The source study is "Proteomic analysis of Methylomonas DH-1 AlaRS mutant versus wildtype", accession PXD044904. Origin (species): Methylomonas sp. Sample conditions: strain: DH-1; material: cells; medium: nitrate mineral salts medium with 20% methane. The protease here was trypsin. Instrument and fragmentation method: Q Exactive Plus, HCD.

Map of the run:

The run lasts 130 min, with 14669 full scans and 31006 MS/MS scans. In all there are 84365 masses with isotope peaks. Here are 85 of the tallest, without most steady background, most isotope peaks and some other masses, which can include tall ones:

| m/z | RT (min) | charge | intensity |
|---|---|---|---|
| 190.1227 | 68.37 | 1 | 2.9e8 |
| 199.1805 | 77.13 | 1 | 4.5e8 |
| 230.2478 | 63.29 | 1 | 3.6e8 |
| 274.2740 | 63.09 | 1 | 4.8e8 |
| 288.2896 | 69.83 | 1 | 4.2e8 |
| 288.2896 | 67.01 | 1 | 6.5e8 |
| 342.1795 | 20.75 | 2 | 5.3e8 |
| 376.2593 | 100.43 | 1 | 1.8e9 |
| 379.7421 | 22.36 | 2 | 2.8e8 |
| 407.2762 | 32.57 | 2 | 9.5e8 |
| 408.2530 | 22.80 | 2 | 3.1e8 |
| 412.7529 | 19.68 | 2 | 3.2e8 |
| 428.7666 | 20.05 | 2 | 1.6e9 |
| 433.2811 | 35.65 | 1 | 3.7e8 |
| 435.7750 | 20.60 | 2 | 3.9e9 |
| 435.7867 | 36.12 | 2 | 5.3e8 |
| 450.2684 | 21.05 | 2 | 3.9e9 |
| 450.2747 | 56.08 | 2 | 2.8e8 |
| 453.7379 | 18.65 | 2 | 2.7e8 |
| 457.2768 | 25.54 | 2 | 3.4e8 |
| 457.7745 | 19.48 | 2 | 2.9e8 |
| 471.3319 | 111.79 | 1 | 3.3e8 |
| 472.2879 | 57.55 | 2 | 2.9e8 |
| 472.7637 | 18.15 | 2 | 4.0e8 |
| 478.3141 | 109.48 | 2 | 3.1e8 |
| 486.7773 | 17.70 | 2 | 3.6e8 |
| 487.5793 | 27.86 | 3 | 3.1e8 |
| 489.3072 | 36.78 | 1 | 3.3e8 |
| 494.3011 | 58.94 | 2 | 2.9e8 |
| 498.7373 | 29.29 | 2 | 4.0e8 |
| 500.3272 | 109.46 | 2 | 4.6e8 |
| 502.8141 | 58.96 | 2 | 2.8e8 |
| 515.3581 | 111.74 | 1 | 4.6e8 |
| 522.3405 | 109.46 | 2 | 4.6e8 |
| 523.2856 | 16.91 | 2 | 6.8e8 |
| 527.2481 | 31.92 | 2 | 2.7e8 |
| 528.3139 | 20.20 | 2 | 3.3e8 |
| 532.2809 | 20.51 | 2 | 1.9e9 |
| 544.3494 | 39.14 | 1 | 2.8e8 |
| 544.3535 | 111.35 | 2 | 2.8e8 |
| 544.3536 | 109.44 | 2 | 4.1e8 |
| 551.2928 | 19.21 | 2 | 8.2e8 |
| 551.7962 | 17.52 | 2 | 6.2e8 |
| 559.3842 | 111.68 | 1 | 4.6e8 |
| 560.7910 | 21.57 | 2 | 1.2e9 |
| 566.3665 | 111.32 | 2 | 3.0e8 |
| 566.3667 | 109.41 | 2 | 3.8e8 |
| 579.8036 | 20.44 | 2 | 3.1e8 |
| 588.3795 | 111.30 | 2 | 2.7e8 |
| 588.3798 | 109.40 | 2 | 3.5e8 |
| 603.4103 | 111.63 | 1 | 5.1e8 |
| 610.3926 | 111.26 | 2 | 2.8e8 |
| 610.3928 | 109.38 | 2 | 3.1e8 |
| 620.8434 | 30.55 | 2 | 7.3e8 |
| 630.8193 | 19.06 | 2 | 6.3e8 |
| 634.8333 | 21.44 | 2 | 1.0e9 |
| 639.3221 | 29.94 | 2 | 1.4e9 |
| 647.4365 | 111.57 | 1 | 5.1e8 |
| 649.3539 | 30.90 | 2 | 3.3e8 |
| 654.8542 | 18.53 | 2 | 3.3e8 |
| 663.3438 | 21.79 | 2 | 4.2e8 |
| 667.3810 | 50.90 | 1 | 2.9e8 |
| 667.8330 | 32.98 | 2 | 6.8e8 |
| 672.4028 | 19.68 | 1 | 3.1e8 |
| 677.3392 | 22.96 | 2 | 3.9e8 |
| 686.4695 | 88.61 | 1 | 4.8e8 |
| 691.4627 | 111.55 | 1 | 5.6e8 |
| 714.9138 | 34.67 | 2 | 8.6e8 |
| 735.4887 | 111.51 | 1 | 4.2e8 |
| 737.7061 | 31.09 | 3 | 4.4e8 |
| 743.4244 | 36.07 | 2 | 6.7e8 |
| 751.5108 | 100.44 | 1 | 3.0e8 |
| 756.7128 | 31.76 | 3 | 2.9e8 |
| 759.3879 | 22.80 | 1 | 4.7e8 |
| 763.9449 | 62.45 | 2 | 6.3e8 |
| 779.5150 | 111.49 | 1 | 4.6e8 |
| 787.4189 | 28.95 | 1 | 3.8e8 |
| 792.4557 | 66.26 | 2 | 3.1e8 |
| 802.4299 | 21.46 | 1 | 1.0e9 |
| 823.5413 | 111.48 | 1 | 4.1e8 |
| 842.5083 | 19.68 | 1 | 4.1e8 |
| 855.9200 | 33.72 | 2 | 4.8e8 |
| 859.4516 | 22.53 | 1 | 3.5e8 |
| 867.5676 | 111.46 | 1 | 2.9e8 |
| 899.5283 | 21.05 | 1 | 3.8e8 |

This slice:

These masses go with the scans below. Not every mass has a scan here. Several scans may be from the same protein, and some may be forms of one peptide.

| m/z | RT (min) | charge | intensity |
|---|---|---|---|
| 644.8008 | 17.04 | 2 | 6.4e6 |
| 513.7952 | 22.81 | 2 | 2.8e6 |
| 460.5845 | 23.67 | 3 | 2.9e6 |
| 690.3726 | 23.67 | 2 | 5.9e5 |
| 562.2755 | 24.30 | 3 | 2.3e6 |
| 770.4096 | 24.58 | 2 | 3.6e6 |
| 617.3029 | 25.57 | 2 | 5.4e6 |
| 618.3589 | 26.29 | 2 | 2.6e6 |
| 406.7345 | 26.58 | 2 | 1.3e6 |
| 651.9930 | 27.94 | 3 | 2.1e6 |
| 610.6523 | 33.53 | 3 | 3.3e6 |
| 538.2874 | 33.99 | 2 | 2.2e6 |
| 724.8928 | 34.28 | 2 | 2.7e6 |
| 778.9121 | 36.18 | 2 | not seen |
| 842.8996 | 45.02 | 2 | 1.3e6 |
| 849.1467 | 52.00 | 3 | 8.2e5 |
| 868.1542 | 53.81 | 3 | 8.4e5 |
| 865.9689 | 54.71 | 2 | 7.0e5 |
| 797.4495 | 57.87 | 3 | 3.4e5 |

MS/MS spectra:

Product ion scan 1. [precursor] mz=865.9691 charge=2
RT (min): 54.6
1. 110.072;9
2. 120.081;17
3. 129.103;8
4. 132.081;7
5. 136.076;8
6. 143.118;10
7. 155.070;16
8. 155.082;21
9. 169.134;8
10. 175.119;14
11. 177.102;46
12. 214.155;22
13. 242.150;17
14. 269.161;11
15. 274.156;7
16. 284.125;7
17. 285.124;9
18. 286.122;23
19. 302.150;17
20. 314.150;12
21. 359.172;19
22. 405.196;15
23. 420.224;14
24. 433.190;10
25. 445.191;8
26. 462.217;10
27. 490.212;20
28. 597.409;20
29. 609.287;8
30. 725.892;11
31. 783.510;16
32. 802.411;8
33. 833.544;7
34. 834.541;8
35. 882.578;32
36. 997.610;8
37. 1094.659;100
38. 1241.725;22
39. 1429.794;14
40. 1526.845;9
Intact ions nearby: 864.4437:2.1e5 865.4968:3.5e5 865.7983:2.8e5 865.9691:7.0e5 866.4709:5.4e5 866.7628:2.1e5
Fragment annotation: 175.119 y1 +R, 597.409 y5, 783.510 y7 +SV, 882.578 y8 +V, 997.610 y9 +D, 1094.659 y10 +P, 1241.725 y11 +F, 1429.794 y13 +GM, 1526.845 y14 +P, 302.150 b2 +(cam)-FP, 359.172 b3 +G, 490.212 b4 +M, 177.102 a1, 274.156 a2, 462.217 a4, 155.082 internal-PG, 286.122 internal-PGM, 433.190 internal-PGMF, 120.081 Imm-F
Candidates, best first:
* (cam)-FPGMFPDVSVPLVIR (prob. 85%)
* something unlisted (prob. 15%)
From: 2-oxoglutarate dehydrogenase (A1356_13415, A0A291IP89, Methylomonas koyamae)

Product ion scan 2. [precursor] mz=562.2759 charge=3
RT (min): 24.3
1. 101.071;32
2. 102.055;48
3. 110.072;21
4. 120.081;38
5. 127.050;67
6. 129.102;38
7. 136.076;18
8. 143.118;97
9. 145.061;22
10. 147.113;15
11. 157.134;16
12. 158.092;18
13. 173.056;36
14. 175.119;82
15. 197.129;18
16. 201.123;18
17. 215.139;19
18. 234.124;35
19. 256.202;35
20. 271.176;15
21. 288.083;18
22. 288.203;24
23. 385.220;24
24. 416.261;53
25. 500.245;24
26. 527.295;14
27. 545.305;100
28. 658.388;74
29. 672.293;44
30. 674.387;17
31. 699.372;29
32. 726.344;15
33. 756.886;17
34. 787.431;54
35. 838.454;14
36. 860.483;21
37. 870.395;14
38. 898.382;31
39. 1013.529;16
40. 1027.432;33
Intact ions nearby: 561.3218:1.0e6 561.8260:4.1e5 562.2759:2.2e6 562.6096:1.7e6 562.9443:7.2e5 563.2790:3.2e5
Fragment annotation: 175.119 y1 +R, 288.203 y2 +I, 416.261 y3 +Q, 545.305 y4 +E, 658.388 y5 +L, 787.431 y6 +E, 1013.529 y8 +PE, 699.372 y11(2+) +LRD, 756.886 y12(2+) +D, 173.056 b2 +GD, 288.083 b3 +D, 672.293 b6 +LRD, 898.382 b8 +PE, 1027.432 b9 +E, 158.092 y1-NH3, 271.176 y2-NH3, 527.295 y4-H2O, 145.061 a2, 870.395 a8, 385.220 internal-DLR, 500.245 internal-DDLR, 101.071 Imm-Q, 102.055 Imm-E
Candidates, best first:
* GDDLRDPEELEQIR (prob. 99%)
From: 2-oxoglutarate dehydrogenase (A1356_13415, A0A291IP89, Methylomonas koyamae)

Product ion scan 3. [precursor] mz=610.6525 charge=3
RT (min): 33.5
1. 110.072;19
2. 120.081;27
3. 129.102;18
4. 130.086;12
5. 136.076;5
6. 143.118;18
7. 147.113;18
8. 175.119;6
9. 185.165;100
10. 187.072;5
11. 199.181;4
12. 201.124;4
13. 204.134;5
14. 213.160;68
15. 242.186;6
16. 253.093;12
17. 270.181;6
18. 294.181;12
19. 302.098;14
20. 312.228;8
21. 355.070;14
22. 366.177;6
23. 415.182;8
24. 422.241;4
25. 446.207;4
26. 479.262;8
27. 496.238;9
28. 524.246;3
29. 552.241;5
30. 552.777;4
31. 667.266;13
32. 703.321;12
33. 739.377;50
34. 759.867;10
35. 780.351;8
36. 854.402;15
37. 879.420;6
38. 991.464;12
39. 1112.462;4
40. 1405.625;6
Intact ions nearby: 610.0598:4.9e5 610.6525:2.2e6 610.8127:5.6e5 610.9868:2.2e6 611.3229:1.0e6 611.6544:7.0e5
Fragment annotation: 147.113 y1 +K, 294.181 y2 +F, 422.241 y4 +GA, 479.262 y5 +G, 739.377 y7 +PY, 854.402 y8 +D, 991.464 y9 +H, 496.238 y9(2+), 552.777 y10(2+) +L, 1405.625 y13 +GED, 703.321 y13(2+), 759.867 y14(2+) +I, 213.160 b2 +VL, 312.228 b3 +V, 129.102 y1-H2O, 130.086 y1-NH3, 185.165 a2, 187.072 internal-GE, 253.093 internal-HD, 270.181 internal-VIG, 302.098 internal-GED, 366.177 internal-DLH, 415.182 internal-IGED, 446.207 internal-PYGGA, 110.072 Imm-H, 120.081 Imm-F, 136.076 Imm-Y
Candidates, best first:
* VLVIGEDLHDPYGGAFK (prob. 99%)
From: 2-oxoglutarate dehydrogenase (A1356_13415, A0A291IP89, Methylomonas koyamae)

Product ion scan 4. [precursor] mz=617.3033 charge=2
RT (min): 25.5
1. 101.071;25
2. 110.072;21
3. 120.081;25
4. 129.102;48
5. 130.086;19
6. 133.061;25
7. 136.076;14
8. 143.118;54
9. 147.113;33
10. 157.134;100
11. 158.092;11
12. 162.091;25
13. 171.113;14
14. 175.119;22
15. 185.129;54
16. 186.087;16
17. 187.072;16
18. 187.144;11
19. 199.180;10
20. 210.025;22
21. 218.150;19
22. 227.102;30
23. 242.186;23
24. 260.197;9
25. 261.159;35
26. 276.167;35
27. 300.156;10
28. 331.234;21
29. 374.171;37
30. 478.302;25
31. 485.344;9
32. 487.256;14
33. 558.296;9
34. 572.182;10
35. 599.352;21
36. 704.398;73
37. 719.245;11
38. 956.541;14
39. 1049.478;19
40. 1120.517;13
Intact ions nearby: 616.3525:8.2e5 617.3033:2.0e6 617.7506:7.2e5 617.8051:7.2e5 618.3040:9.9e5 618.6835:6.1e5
Fragment annotation: 147.113 y1 +K, 218.150 y2 +A, 331.234 y3 +L, 478.302 y4 +F, 704.398 y6 +PE, 1049.478 y9 +DDD, 1120.517 y10 +A, 185.129 b2 +LA, 300.156 b3 +D, 129.102 y1-H2O, 130.086 y1-NH3, 157.134 a2, 187.072 internal-AD, 227.102 internal-PE, 261.159 internal-FL, 374.171 internal-PEF, 487.256 internal-PEFL, 558.296 internal-PEFLA, 120.081 Imm-F
Candidates, best first:
* LADDDPEFLAK (prob. 99%)
From: 2-oxoglutarate dehydrogenase (A1356_13415, A0A291IP89, Methylomonas koyamae)

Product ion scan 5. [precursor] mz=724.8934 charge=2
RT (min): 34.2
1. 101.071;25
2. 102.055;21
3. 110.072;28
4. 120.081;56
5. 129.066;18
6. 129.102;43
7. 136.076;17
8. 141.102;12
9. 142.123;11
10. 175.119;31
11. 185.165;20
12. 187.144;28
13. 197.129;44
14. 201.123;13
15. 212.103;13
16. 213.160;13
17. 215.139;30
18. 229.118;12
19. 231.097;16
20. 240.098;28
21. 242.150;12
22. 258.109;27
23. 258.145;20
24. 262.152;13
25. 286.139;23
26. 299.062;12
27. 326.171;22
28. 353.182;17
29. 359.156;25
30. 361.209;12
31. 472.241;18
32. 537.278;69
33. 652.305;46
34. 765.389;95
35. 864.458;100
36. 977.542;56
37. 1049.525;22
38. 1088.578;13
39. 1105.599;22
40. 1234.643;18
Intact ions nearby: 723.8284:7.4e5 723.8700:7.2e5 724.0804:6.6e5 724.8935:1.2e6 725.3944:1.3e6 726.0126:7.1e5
Fragment annotation: 175.119 y1 +R, 262.152 y2 +S, 537.278 y4 +QF, 652.305 y5 +D, 765.389 y6 +L, 864.458 y7 +V, 977.542 y8 +L, 1105.599 y9 +Q, 1234.643 y10 +E, 215.139 b2 +LT, 472.241 b4 +EQ, 1088.578 y9-NH3, 197.129 b2-H2O, 326.171 b3-H2O, 187.144 a2, 185.165 internal-LV-CO, 201.123 internal-LD-CO, 213.160 internal-LV, 229.118 internal-LD, 231.097 internal-TE, 240.098 internal-EQ-H2O, 242.150 internal-QL, 258.109 internal-EQ, 359.156 internal-TEQ, 101.071 Imm-Q, 102.055 Imm-E, 120.081 Imm-F
Candidates, best first:
* LTEQLVLDQFSR (prob. 99%)
From: 2-oxoglutarate dehydrogenase (A1356_13415, A0A291IP89, Methylomonas koyamae)

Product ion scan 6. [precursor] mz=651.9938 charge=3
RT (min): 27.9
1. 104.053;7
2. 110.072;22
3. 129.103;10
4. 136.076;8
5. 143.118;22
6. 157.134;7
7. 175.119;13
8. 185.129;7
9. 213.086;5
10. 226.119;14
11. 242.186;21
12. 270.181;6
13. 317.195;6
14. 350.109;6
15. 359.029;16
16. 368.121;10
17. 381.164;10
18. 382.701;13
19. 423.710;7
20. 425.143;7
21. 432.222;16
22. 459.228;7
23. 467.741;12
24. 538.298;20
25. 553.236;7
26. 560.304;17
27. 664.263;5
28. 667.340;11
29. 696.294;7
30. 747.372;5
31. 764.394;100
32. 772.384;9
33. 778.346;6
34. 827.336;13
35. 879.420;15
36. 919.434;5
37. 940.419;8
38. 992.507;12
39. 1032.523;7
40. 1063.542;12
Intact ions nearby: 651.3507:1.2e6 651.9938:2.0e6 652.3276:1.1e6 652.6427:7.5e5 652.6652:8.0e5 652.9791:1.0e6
Fragment annotation: 175.119 y1 +R, 538.298 y4 +SLY, 667.340 y5 +E, 764.394 y6 +P, 382.701 y6(2+), 879.420 y7 +D, 992.507 y8 +L, 1063.542 y9 +A, 368.121 b3 +DDH, 425.143 b4 +G, 553.236 b5 +K, 778.346 b7 +PQ, 747.372 y6-NH3, 350.109 b3-H2O, 381.164 b7-NH3(2+), 157.134 internal-IA-CO, 185.129 internal-IA, 213.086 internal-DP, 226.119 internal-PQ, 110.072 Imm-H, 136.076 Imm-Y
Candidates, best first:
* DDHGKPQIALDPESLYR (prob. 99%)
From: 2-oxoglutarate dehydrogenase (A1356_13415, A0A291IP89, Methylomonas koyamae)

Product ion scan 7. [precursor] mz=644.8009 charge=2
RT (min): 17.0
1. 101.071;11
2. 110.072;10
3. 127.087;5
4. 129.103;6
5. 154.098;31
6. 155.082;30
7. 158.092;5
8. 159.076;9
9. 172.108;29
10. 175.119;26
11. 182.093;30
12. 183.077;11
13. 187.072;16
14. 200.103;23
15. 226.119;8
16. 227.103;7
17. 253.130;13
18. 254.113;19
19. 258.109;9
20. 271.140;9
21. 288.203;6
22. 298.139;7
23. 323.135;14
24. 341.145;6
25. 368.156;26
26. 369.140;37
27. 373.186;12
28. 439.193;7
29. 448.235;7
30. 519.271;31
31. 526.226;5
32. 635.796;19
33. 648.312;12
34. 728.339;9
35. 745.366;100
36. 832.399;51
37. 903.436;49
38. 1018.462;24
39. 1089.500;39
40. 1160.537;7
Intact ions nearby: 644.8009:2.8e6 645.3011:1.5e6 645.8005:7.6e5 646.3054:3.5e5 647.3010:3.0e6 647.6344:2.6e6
Fragment annotation: 175.119 y1 +R, 288.203 y2 +L, 448.235 y3 +C(cam), 519.271 y4 +A, 648.312 y5 +E, 745.366 y6 +P, 373.186 y6(2+), 832.399 y7 +S, 903.436 y8 +A, 1018.462 y9 +D, 1089.500 y10 +A, 1160.537 y11 +A, 200.103 b2 +QA, 271.140 b3 +A, 158.092 y1-NH3, 728.339 y6-NH3, 182.093 b2-H2O, 183.077 b2-NH3, 253.130 b3-H2O, 254.113 b3-NH3, 368.156 b4-H2O, 369.140 b4-NH3, 439.193 b5-H2O, 526.226 b6-H2O, 101.071 a1, 172.108 a2, 635.796 parent-H2O(2+), 159.076 internal-AS, 187.072 internal-AD, 227.103 internal-PE, 258.109 internal-AAD, 298.139 internal-PEA
Candidates, best first:
* QAADASPEAC(cam)LR (prob. 99%)
From: 2-oxoglutarate dehydrogenase (A1356_13415, A0A291IP89, Methylomonas koyamae)

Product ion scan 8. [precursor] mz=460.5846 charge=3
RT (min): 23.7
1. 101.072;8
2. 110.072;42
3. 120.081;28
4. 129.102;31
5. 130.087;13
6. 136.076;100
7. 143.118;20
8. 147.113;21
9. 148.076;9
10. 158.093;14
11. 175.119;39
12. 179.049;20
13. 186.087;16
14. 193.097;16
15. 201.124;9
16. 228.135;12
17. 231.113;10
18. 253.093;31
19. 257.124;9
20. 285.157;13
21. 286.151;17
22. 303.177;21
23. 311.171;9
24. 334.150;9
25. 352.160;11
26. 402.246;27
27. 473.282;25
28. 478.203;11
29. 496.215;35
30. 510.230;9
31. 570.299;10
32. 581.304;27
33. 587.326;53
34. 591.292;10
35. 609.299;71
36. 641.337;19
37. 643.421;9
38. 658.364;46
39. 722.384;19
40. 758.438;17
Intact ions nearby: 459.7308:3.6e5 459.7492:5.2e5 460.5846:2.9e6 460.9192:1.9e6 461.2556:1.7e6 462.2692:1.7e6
Fragment annotation: 175.119 y1 +R, 303.177 y2 +Q, 402.246 y3 +V, 473.282 y4 +A, 587.326 y5 +N, 658.364 y6 +A, 253.093 b2 +HD, 352.160 b3 +V, 496.215 b5 +SG, 609.299 b6 +L, 722.384 b7 +L, 158.093 y1-NH3, 286.151 y2-NH3, 570.299 y5-NH3, 641.337 y6-NH3, 334.150 b3-H2O, 478.203 b5-H2O, 591.292 b6-H2O, 581.304 a6, 186.087 internal-AN, 228.135 internal-VQ, 257.124 internal-ANA, 285.157 internal-NAV, 101.072 Imm-Q, 110.072 Imm-H
Candidates, best first:
* HDVSGLLANAVQR (prob. 99%)
From: 2-oxoglutarate dehydrogenase (A1356_13415, A0A291IP89, Methylomonas koyamae)

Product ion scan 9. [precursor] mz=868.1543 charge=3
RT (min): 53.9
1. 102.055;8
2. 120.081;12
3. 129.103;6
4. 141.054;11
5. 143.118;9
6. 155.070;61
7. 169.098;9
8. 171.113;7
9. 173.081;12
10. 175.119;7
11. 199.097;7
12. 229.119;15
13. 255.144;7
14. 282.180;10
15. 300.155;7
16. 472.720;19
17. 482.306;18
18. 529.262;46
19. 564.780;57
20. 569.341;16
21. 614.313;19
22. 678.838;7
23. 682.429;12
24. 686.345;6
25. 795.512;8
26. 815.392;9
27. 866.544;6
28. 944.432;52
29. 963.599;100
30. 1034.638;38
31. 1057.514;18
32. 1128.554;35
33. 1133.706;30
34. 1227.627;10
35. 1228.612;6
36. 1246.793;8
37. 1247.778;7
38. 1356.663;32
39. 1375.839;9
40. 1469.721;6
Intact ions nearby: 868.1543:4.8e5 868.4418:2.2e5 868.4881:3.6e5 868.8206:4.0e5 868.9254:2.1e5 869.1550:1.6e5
Fragment annotation: 175.119 y1 +R, 482.306 y4 +PLP, 569.341 y5 +S, 682.429 y6 +L, 795.512 y7 +L, 866.544 y8 +A, 963.599 y9 +P, 1034.638 y10 +A, 1133.706 y11 +V, 1246.793 y12 +I, 1375.839 y13 +E, 686.345 b5, 815.392 b6 +E, 944.432 b7 +E, 472.720 b7(2+), 1057.514 b8 +L, 529.262 b8(2+), 1128.554 b9 +A, 564.780 b9(2+), 1227.627 b10 +V, 614.313 b10(2+), 1356.663 b11 +E, 678.838 b11(2+), 255.144 y2-NH3, 143.118 internal-AV-CO, 169.098 internal-AP, 171.113 internal-AV, 229.119 internal-VE, 282.180 internal-PAL, 300.155 internal-AVE, 102.055 Imm-E
Candidates, best first:
* (cam)-RLETEEELAVEIVAPALLSPLPR (prob. 60%)
* RLETE(cam)EELAVEIVAPALLSPLPR (prob. 5%)
* something unlisted (prob. 35%)
Too few site-determining ions to place the modification firmly.
From: 2-oxoglutarate dehydrogenase (A1356_13415, A0A291IP89, Methylomonas koyamae), if the peptide is right

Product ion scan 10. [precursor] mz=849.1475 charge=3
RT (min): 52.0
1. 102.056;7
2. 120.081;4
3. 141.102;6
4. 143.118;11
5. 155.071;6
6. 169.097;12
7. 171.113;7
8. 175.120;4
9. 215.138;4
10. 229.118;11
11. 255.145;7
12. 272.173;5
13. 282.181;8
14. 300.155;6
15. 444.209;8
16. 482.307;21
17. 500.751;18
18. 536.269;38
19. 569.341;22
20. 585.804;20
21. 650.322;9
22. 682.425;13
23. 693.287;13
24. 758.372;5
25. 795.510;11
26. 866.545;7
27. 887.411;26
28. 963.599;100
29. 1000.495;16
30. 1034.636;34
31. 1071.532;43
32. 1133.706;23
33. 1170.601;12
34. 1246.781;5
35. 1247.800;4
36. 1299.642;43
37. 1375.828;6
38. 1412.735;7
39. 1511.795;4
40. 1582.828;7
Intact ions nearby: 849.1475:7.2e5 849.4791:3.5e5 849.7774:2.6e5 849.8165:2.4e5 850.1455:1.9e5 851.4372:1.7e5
Fragment annotation: 175.120 y1 +R, 272.173 y2 +P, 482.307 y4 +PL, 569.341 y5 +S, 682.425 y6 +L, 795.510 y7 +L, 866.545 y8 +A, 963.599 y9 +P, 1034.636 y10 +A, 1133.706 y11 +V, 1246.781 y12 +I, 1375.828 y13 +E, 758.372 b6, 887.411 b7 +E, 444.209 b7(2+), 1000.495 b8 +L, 500.751 b8(2+), 1071.532 b9 +A, 536.269 b9(2+), 1170.601 b10 +V, 585.804 b10(2+), 1299.642 b11 +E, 650.322 b11(2+), 1412.735 b12 +I, 1511.795 b13 +V, 1582.828 b14 +A, 255.145 y2-NH3, 141.102 internal-AP-CO, 143.118 internal-AV-CO, 169.097 internal-AP, 171.113 internal-AV, 229.118 internal-VE, 282.181 internal-PAL, 300.155 internal-AVE, 102.056 Imm-E
Candidates, best first:
* RLETEEELAVEIVAPALLSPLPR (prob. 99%)
From: 2-oxoglutarate dehydrogenase (A1356_13415, A0A291IP89, Methylomonas koyamae)

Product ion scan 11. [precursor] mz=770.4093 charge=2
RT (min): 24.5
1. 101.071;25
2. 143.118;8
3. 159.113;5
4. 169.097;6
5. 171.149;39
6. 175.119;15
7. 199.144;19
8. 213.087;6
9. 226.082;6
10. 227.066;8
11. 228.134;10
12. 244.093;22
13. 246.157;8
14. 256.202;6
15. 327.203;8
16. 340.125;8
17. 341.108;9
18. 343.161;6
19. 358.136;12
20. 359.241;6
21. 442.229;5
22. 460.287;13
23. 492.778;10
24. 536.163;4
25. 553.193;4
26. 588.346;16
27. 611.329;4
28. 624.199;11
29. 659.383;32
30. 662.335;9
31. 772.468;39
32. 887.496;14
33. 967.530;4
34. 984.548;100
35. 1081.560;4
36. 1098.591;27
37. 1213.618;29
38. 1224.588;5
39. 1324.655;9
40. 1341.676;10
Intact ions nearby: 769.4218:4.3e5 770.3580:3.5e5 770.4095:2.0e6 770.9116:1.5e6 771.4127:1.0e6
Fragment annotation: 175.119 y1 +R, 246.157 y2 +A, 359.241 y3 +L, 460.287 y4 +T, 588.346 y5 +Q, 659.383 y6 +A, 772.468 y7 +L, 887.496 y8 +D, 984.548 y9 +P, 492.778 y9(2+), 1098.591 y10 +N, 1213.618 y11 +D, 1341.676 y12 +Q, 199.144 b2 +VV, 327.203 b3 +Q, 442.229 b4 +D, 967.530 y9-NH3, 1081.560 y10-NH3, 1324.655 y12-NH3, 662.335 y12-H2O(2+), 171.149 a2, 213.087 internal-PD, 228.134 internal-VQ, 244.093 internal-QD, 343.161 internal-VQD, 358.136 internal-QDN, 101.071 Imm-Q
Candidates, best first:
* VVQDNPDLAQTLAR (prob. 99%)
From: Outer membrane protein TolC (EDE11_104128, A0ABY2CPX7, Methylomonas methanica)

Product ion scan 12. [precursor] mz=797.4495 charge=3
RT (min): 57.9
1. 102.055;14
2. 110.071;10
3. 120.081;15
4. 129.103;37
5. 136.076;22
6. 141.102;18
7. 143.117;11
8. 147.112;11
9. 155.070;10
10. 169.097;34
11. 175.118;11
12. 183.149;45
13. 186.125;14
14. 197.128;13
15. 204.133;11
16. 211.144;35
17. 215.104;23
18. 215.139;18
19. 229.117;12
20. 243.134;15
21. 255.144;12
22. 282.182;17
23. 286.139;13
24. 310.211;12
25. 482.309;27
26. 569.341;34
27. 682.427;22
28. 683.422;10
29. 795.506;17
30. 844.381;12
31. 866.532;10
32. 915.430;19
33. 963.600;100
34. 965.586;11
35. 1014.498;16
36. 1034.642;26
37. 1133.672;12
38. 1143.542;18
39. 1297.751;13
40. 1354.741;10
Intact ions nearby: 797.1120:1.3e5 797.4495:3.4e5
Fragment annotation: 175.118 y1 +R, 482.309 y4 +PLP, 569.341 y5 +S, 682.427 y6 +L, 795.506 y7 +L, 963.600 y9 +PA, 1034.642 y10 +A, 243.134 b2 +LE, 915.430 b8, 1014.498 b9 +V, 1143.542 b10 +E, 255.144 y2-NH3, 215.139 a2, 141.102 internal-AP-CO, 169.097 internal-AP, 183.149 internal-PL-CO, 211.144 internal-PL, 229.117 internal-VE, 282.182 internal-PAL, 102.055 Imm-E
Candidates, best first:
* LETEEELAVEIVAPALLSPLPR at M+1 (prob. 99%)
From: 2-oxoglutarate dehydrogenase (A1356_13415, A0A291IP89, Methylomonas koyamae)

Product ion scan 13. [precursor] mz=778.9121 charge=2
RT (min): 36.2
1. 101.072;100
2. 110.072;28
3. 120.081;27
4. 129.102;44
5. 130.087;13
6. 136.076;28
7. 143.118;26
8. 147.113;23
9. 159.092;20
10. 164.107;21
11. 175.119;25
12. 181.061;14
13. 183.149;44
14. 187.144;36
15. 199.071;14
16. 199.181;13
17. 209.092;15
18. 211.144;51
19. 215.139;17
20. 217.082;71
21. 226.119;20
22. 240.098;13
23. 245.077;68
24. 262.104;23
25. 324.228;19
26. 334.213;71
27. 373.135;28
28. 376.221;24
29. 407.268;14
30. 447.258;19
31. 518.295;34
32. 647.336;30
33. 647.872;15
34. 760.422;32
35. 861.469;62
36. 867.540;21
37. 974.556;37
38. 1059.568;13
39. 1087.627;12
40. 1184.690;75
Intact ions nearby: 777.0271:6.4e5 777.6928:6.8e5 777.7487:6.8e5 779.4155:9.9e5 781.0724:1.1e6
Fragment annotation: 147.113 y1 +K, 376.221 y3 +TQ, 447.258 y4 +A, 518.295 y5 +A, 647.336 y6 +E, 760.422 y7 +L, 861.469 y8 +T, 974.556 y9 +L, 1087.627 y10 +L, 1184.690 y11 +P, 245.077 b2 +DE, 373.135 b3 +Q, 129.102 y1-H2O, 130.087 y1-NH3, 647.872 y12-H2O(2+), 217.082 a2, 183.149 internal-PL-CO, 187.144 internal-LT-CO, 211.144 internal-PL, 215.139 internal-LT, 226.119 internal-QP, 324.228 internal-PLL, 101.072 Imm-Q
Candidates, best first:
* DEQPLLTLEAATQK (prob. 99%)
From: Outer membrane protein TolC (EDE11_104128, A0ABY2CPX7, Methylomonas methanica)

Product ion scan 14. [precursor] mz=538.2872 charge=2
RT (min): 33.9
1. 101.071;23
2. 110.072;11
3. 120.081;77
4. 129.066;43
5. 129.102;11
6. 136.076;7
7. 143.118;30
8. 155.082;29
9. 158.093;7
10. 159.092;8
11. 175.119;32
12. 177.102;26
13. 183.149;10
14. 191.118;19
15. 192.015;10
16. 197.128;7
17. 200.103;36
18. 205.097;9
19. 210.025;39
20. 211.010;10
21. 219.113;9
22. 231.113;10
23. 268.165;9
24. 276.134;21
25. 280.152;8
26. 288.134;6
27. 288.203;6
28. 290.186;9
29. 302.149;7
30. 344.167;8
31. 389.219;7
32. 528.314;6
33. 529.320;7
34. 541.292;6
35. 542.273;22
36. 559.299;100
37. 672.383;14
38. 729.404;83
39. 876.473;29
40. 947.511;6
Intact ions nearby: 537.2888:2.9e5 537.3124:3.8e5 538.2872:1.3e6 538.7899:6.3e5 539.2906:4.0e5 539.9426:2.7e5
Fragment annotation: 175.119 y1 +R, 559.299 y4 +PTW, 672.383 y5 +L, 729.404 y6 +G, 876.473 y7 +F, 947.511 y8 +A, 129.066 b2 +GA, 200.103 b3 +A, 158.093 y1-NH3, 541.292 y4-H2O, 542.273 y4-NH3, 101.071 a2, 177.102 internal-FG-CO, 191.118 internal-AF-CO, 205.097 internal-FG, 219.113 internal-AF, 268.165 internal-GLP, 276.134 internal-AFG, 288.134 internal-TW, 389.219 internal-AFGL, 120.081 Imm-F, 159.092 Imm-W
Candidates, best first:
* GAAFGLPTWR (prob. 99%)
From: 2-oxoglutarate dehydrogenase (A1356_13415, A0A291IP89, Methylomonas koyamae)

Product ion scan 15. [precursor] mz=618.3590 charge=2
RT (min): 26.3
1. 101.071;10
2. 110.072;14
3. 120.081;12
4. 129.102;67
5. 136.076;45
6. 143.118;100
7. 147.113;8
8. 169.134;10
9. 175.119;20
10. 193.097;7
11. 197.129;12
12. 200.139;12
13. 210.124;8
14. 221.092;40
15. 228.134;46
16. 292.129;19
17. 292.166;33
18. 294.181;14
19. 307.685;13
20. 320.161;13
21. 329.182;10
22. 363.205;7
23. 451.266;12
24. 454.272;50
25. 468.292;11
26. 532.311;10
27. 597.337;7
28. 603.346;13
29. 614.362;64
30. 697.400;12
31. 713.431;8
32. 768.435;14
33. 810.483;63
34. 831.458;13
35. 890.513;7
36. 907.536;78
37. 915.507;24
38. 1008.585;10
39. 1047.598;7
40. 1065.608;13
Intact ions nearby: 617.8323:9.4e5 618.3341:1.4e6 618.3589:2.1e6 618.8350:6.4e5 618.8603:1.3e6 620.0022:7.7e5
Fragment annotation: 175.119 y1 +R, 614.362 y6, 307.685 y6(2+), 713.431 y7 +V, 810.483 y8 +P, 907.536 y9 +P, 454.272 y9(2+), 1008.585 y10 +T, 1065.608 y11 +G, 228.134 b2 +(cam)-IG, 329.182 b3 +T, 597.337 y6-NH3, 890.513 y9-NH3, 1047.598 y11-H2O, 210.124 b2-H2O, 143.118 a1, 200.139 a2, 169.134 internal-PV-CO, 197.129 internal-PV, 294.181 internal-PPV
Candidates, best first:
* (cam)-IGTPPVPIASAR (prob. 85%)
* something unlisted (prob. 15%)
From: 2-oxoglutarate dehydrogenase (A1356_13415, A0A291IP89, Methylomonas koyamae)

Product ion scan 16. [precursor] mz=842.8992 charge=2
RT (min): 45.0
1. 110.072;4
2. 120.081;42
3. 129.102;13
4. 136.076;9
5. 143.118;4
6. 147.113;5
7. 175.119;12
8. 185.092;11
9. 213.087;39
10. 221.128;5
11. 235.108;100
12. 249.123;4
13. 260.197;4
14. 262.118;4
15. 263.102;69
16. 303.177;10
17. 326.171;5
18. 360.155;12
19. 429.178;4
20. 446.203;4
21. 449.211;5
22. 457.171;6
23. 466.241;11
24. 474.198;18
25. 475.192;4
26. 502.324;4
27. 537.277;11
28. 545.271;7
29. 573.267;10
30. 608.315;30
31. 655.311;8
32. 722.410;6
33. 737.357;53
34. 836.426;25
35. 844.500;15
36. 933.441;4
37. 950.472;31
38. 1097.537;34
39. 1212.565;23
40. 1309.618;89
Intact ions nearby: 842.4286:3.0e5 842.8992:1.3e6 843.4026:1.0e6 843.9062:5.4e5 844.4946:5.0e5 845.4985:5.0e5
Fragment annotation: 175.119 y1 +R, 303.177 y3 +GA, 466.241 y4 +Y, 537.277 y5 +A, 608.315 y6 +A, 737.357 y7 +E, 836.426 y8 +V, 950.472 y9 +N, 1097.537 y10 +F, 1212.565 y11 +D, 1309.618 y12 +P, 655.311 y12(2+), 263.102 b2 +DF, 449.211 y4-NH3, 933.441 y9-NH3, 235.108 a2, 185.092 internal-PD-CO, 213.087 internal-PD, 262.118 internal-FN, 326.171 internal-LPD, 360.155 internal-PDF, 474.198 internal-PDFN, 573.267 internal-PDFNV, 120.081 Imm-F, 136.076 Imm-Y
Candidates, best first:
* DFLPDFNVEAAYGAR (prob. 99%)
From: Outer membrane protein TolC (EDE11_104128, A0ABY2CPX7, Methylomonas methanica)

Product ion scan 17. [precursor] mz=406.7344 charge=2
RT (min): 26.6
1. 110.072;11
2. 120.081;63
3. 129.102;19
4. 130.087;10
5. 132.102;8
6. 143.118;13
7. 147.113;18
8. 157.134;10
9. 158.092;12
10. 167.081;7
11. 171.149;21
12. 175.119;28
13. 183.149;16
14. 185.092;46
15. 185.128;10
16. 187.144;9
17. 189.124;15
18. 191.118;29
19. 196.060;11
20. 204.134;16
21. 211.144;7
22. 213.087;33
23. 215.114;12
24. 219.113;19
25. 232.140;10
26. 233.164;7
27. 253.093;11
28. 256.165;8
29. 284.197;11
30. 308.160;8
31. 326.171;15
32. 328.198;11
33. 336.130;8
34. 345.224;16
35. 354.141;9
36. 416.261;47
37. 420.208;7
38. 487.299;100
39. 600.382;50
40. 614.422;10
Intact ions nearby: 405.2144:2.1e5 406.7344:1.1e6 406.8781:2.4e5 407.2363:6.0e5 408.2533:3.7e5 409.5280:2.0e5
Fragment annotation: 175.119 y1 +R, 232.140 y2 +G, 345.224 y3 +L, 416.261 y4 +A, 487.299 y5 +A, 600.382 y6 +L, 213.087 b2 +DP, 326.171 b3 +L, 158.092 y1-NH3, 215.114 y2-NH3, 328.198 y3-NH3, 308.160 b3-H2O, 185.092 a2, 157.134 internal-LA-CO, 183.149 internal-PL-CO, 185.128 internal-LA, 211.144 internal-PL, 256.165 internal-LAA
Candidates, best first:
* DPLAALGR (prob. 99%)
From: 2-oxoglutarate dehydrogenase (A1356_13415, A0A291IP89, Methylomonas koyamae)

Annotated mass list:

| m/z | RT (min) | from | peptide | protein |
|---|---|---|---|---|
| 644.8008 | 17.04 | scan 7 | QAADASPEAC(cam)LR | 2-oxoglutarate dehydrogenase (A0A291IP89) |
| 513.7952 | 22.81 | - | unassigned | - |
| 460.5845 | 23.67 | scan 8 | HDVSGLLANAVQR | 2-oxoglutarate dehydrogenase (A0A291IP89) |
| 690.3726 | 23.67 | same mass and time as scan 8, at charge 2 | HDVSGLLANAVQR | 2-oxoglutarate dehydrogenase (A0A291IP89) |
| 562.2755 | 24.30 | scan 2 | GDDLRDPEELEQIR | 2-oxoglutarate dehydrogenase (A0A291IP89) |
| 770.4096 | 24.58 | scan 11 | VVQDNPDLAQTLAR | Outer membrane protein TolC (A0ABY2CPX7) |
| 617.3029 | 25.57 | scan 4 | LADDDPEFLAK | 2-oxoglutarate dehydrogenase (A0A291IP89) |
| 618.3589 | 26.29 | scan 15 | (cam)-IGTPPVPIASAR | 2-oxoglutarate dehydrogenase (A0A291IP89) |
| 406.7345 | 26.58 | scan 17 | DPLAALGR | 2-oxoglutarate dehydrogenase (A0A291IP89) |
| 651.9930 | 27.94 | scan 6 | DDHGKPQIALDPESLYR | 2-oxoglutarate dehydrogenase (A0A291IP89) |
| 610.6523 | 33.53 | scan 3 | VLVIGEDLHDPYGGAFK | 2-oxoglutarate dehydrogenase (A0A291IP89) |
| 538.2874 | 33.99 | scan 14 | GAAFGLPTWR | 2-oxoglutarate dehydrogenase (A0A291IP89) |
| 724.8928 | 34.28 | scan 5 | LTEQLVLDQFSR | 2-oxoglutarate dehydrogenase (A0A291IP89) |
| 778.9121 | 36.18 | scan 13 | DEQPLLTLEAATQK | Outer membrane protein TolC (A0ABY2CPX7) |
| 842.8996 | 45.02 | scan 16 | DFLPDFNVEAAYGAR | Outer membrane protein TolC (A0ABY2CPX7) |
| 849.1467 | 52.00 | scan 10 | RLETEEELAVEIVAPALLSPLPR | 2-oxoglutarate dehydrogenase (A0A291IP89) |
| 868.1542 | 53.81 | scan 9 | (cam)-RLETEEELAVEIVAPALLSPLPR (uncertain) | 2-oxoglutarate dehydrogenase (A0A291IP89), if the peptide is right |
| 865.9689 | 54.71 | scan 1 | (cam)-FPGMFPDVSVPLVIR | 2-oxoglutarate dehydrogenase (A0A291IP89) |
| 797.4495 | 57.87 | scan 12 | LETEEELAVEIVAPALLSPLPR at M+1 | 2-oxoglutarate dehydrogenase (A0A291IP89) |

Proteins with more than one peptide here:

- Scans 1, 2, 3, 4, 5, 6, 7, 8, 10, 12, 14, 15 and 17: 13 peptides of 2-oxoglutarate dehydrogenase (A1356_13415, A0A291IP89, Methylomonas koyamae). These scans cover residues 18-34, 41-52, 213-233, 263-276, 279-286, 309-320, 365-381, 442-456, 492-504, 571-593 and 638-649 of its 670 residues. Scan 9 may belong here too.
- Scans 11, 13 and 16: 3 peptides of Outer membrane protein TolC (EDE11_104128, A0ABY2CPX7, Methylomonas methanica). These scans cover residues 25-52 and 271-285 of its 428 residues.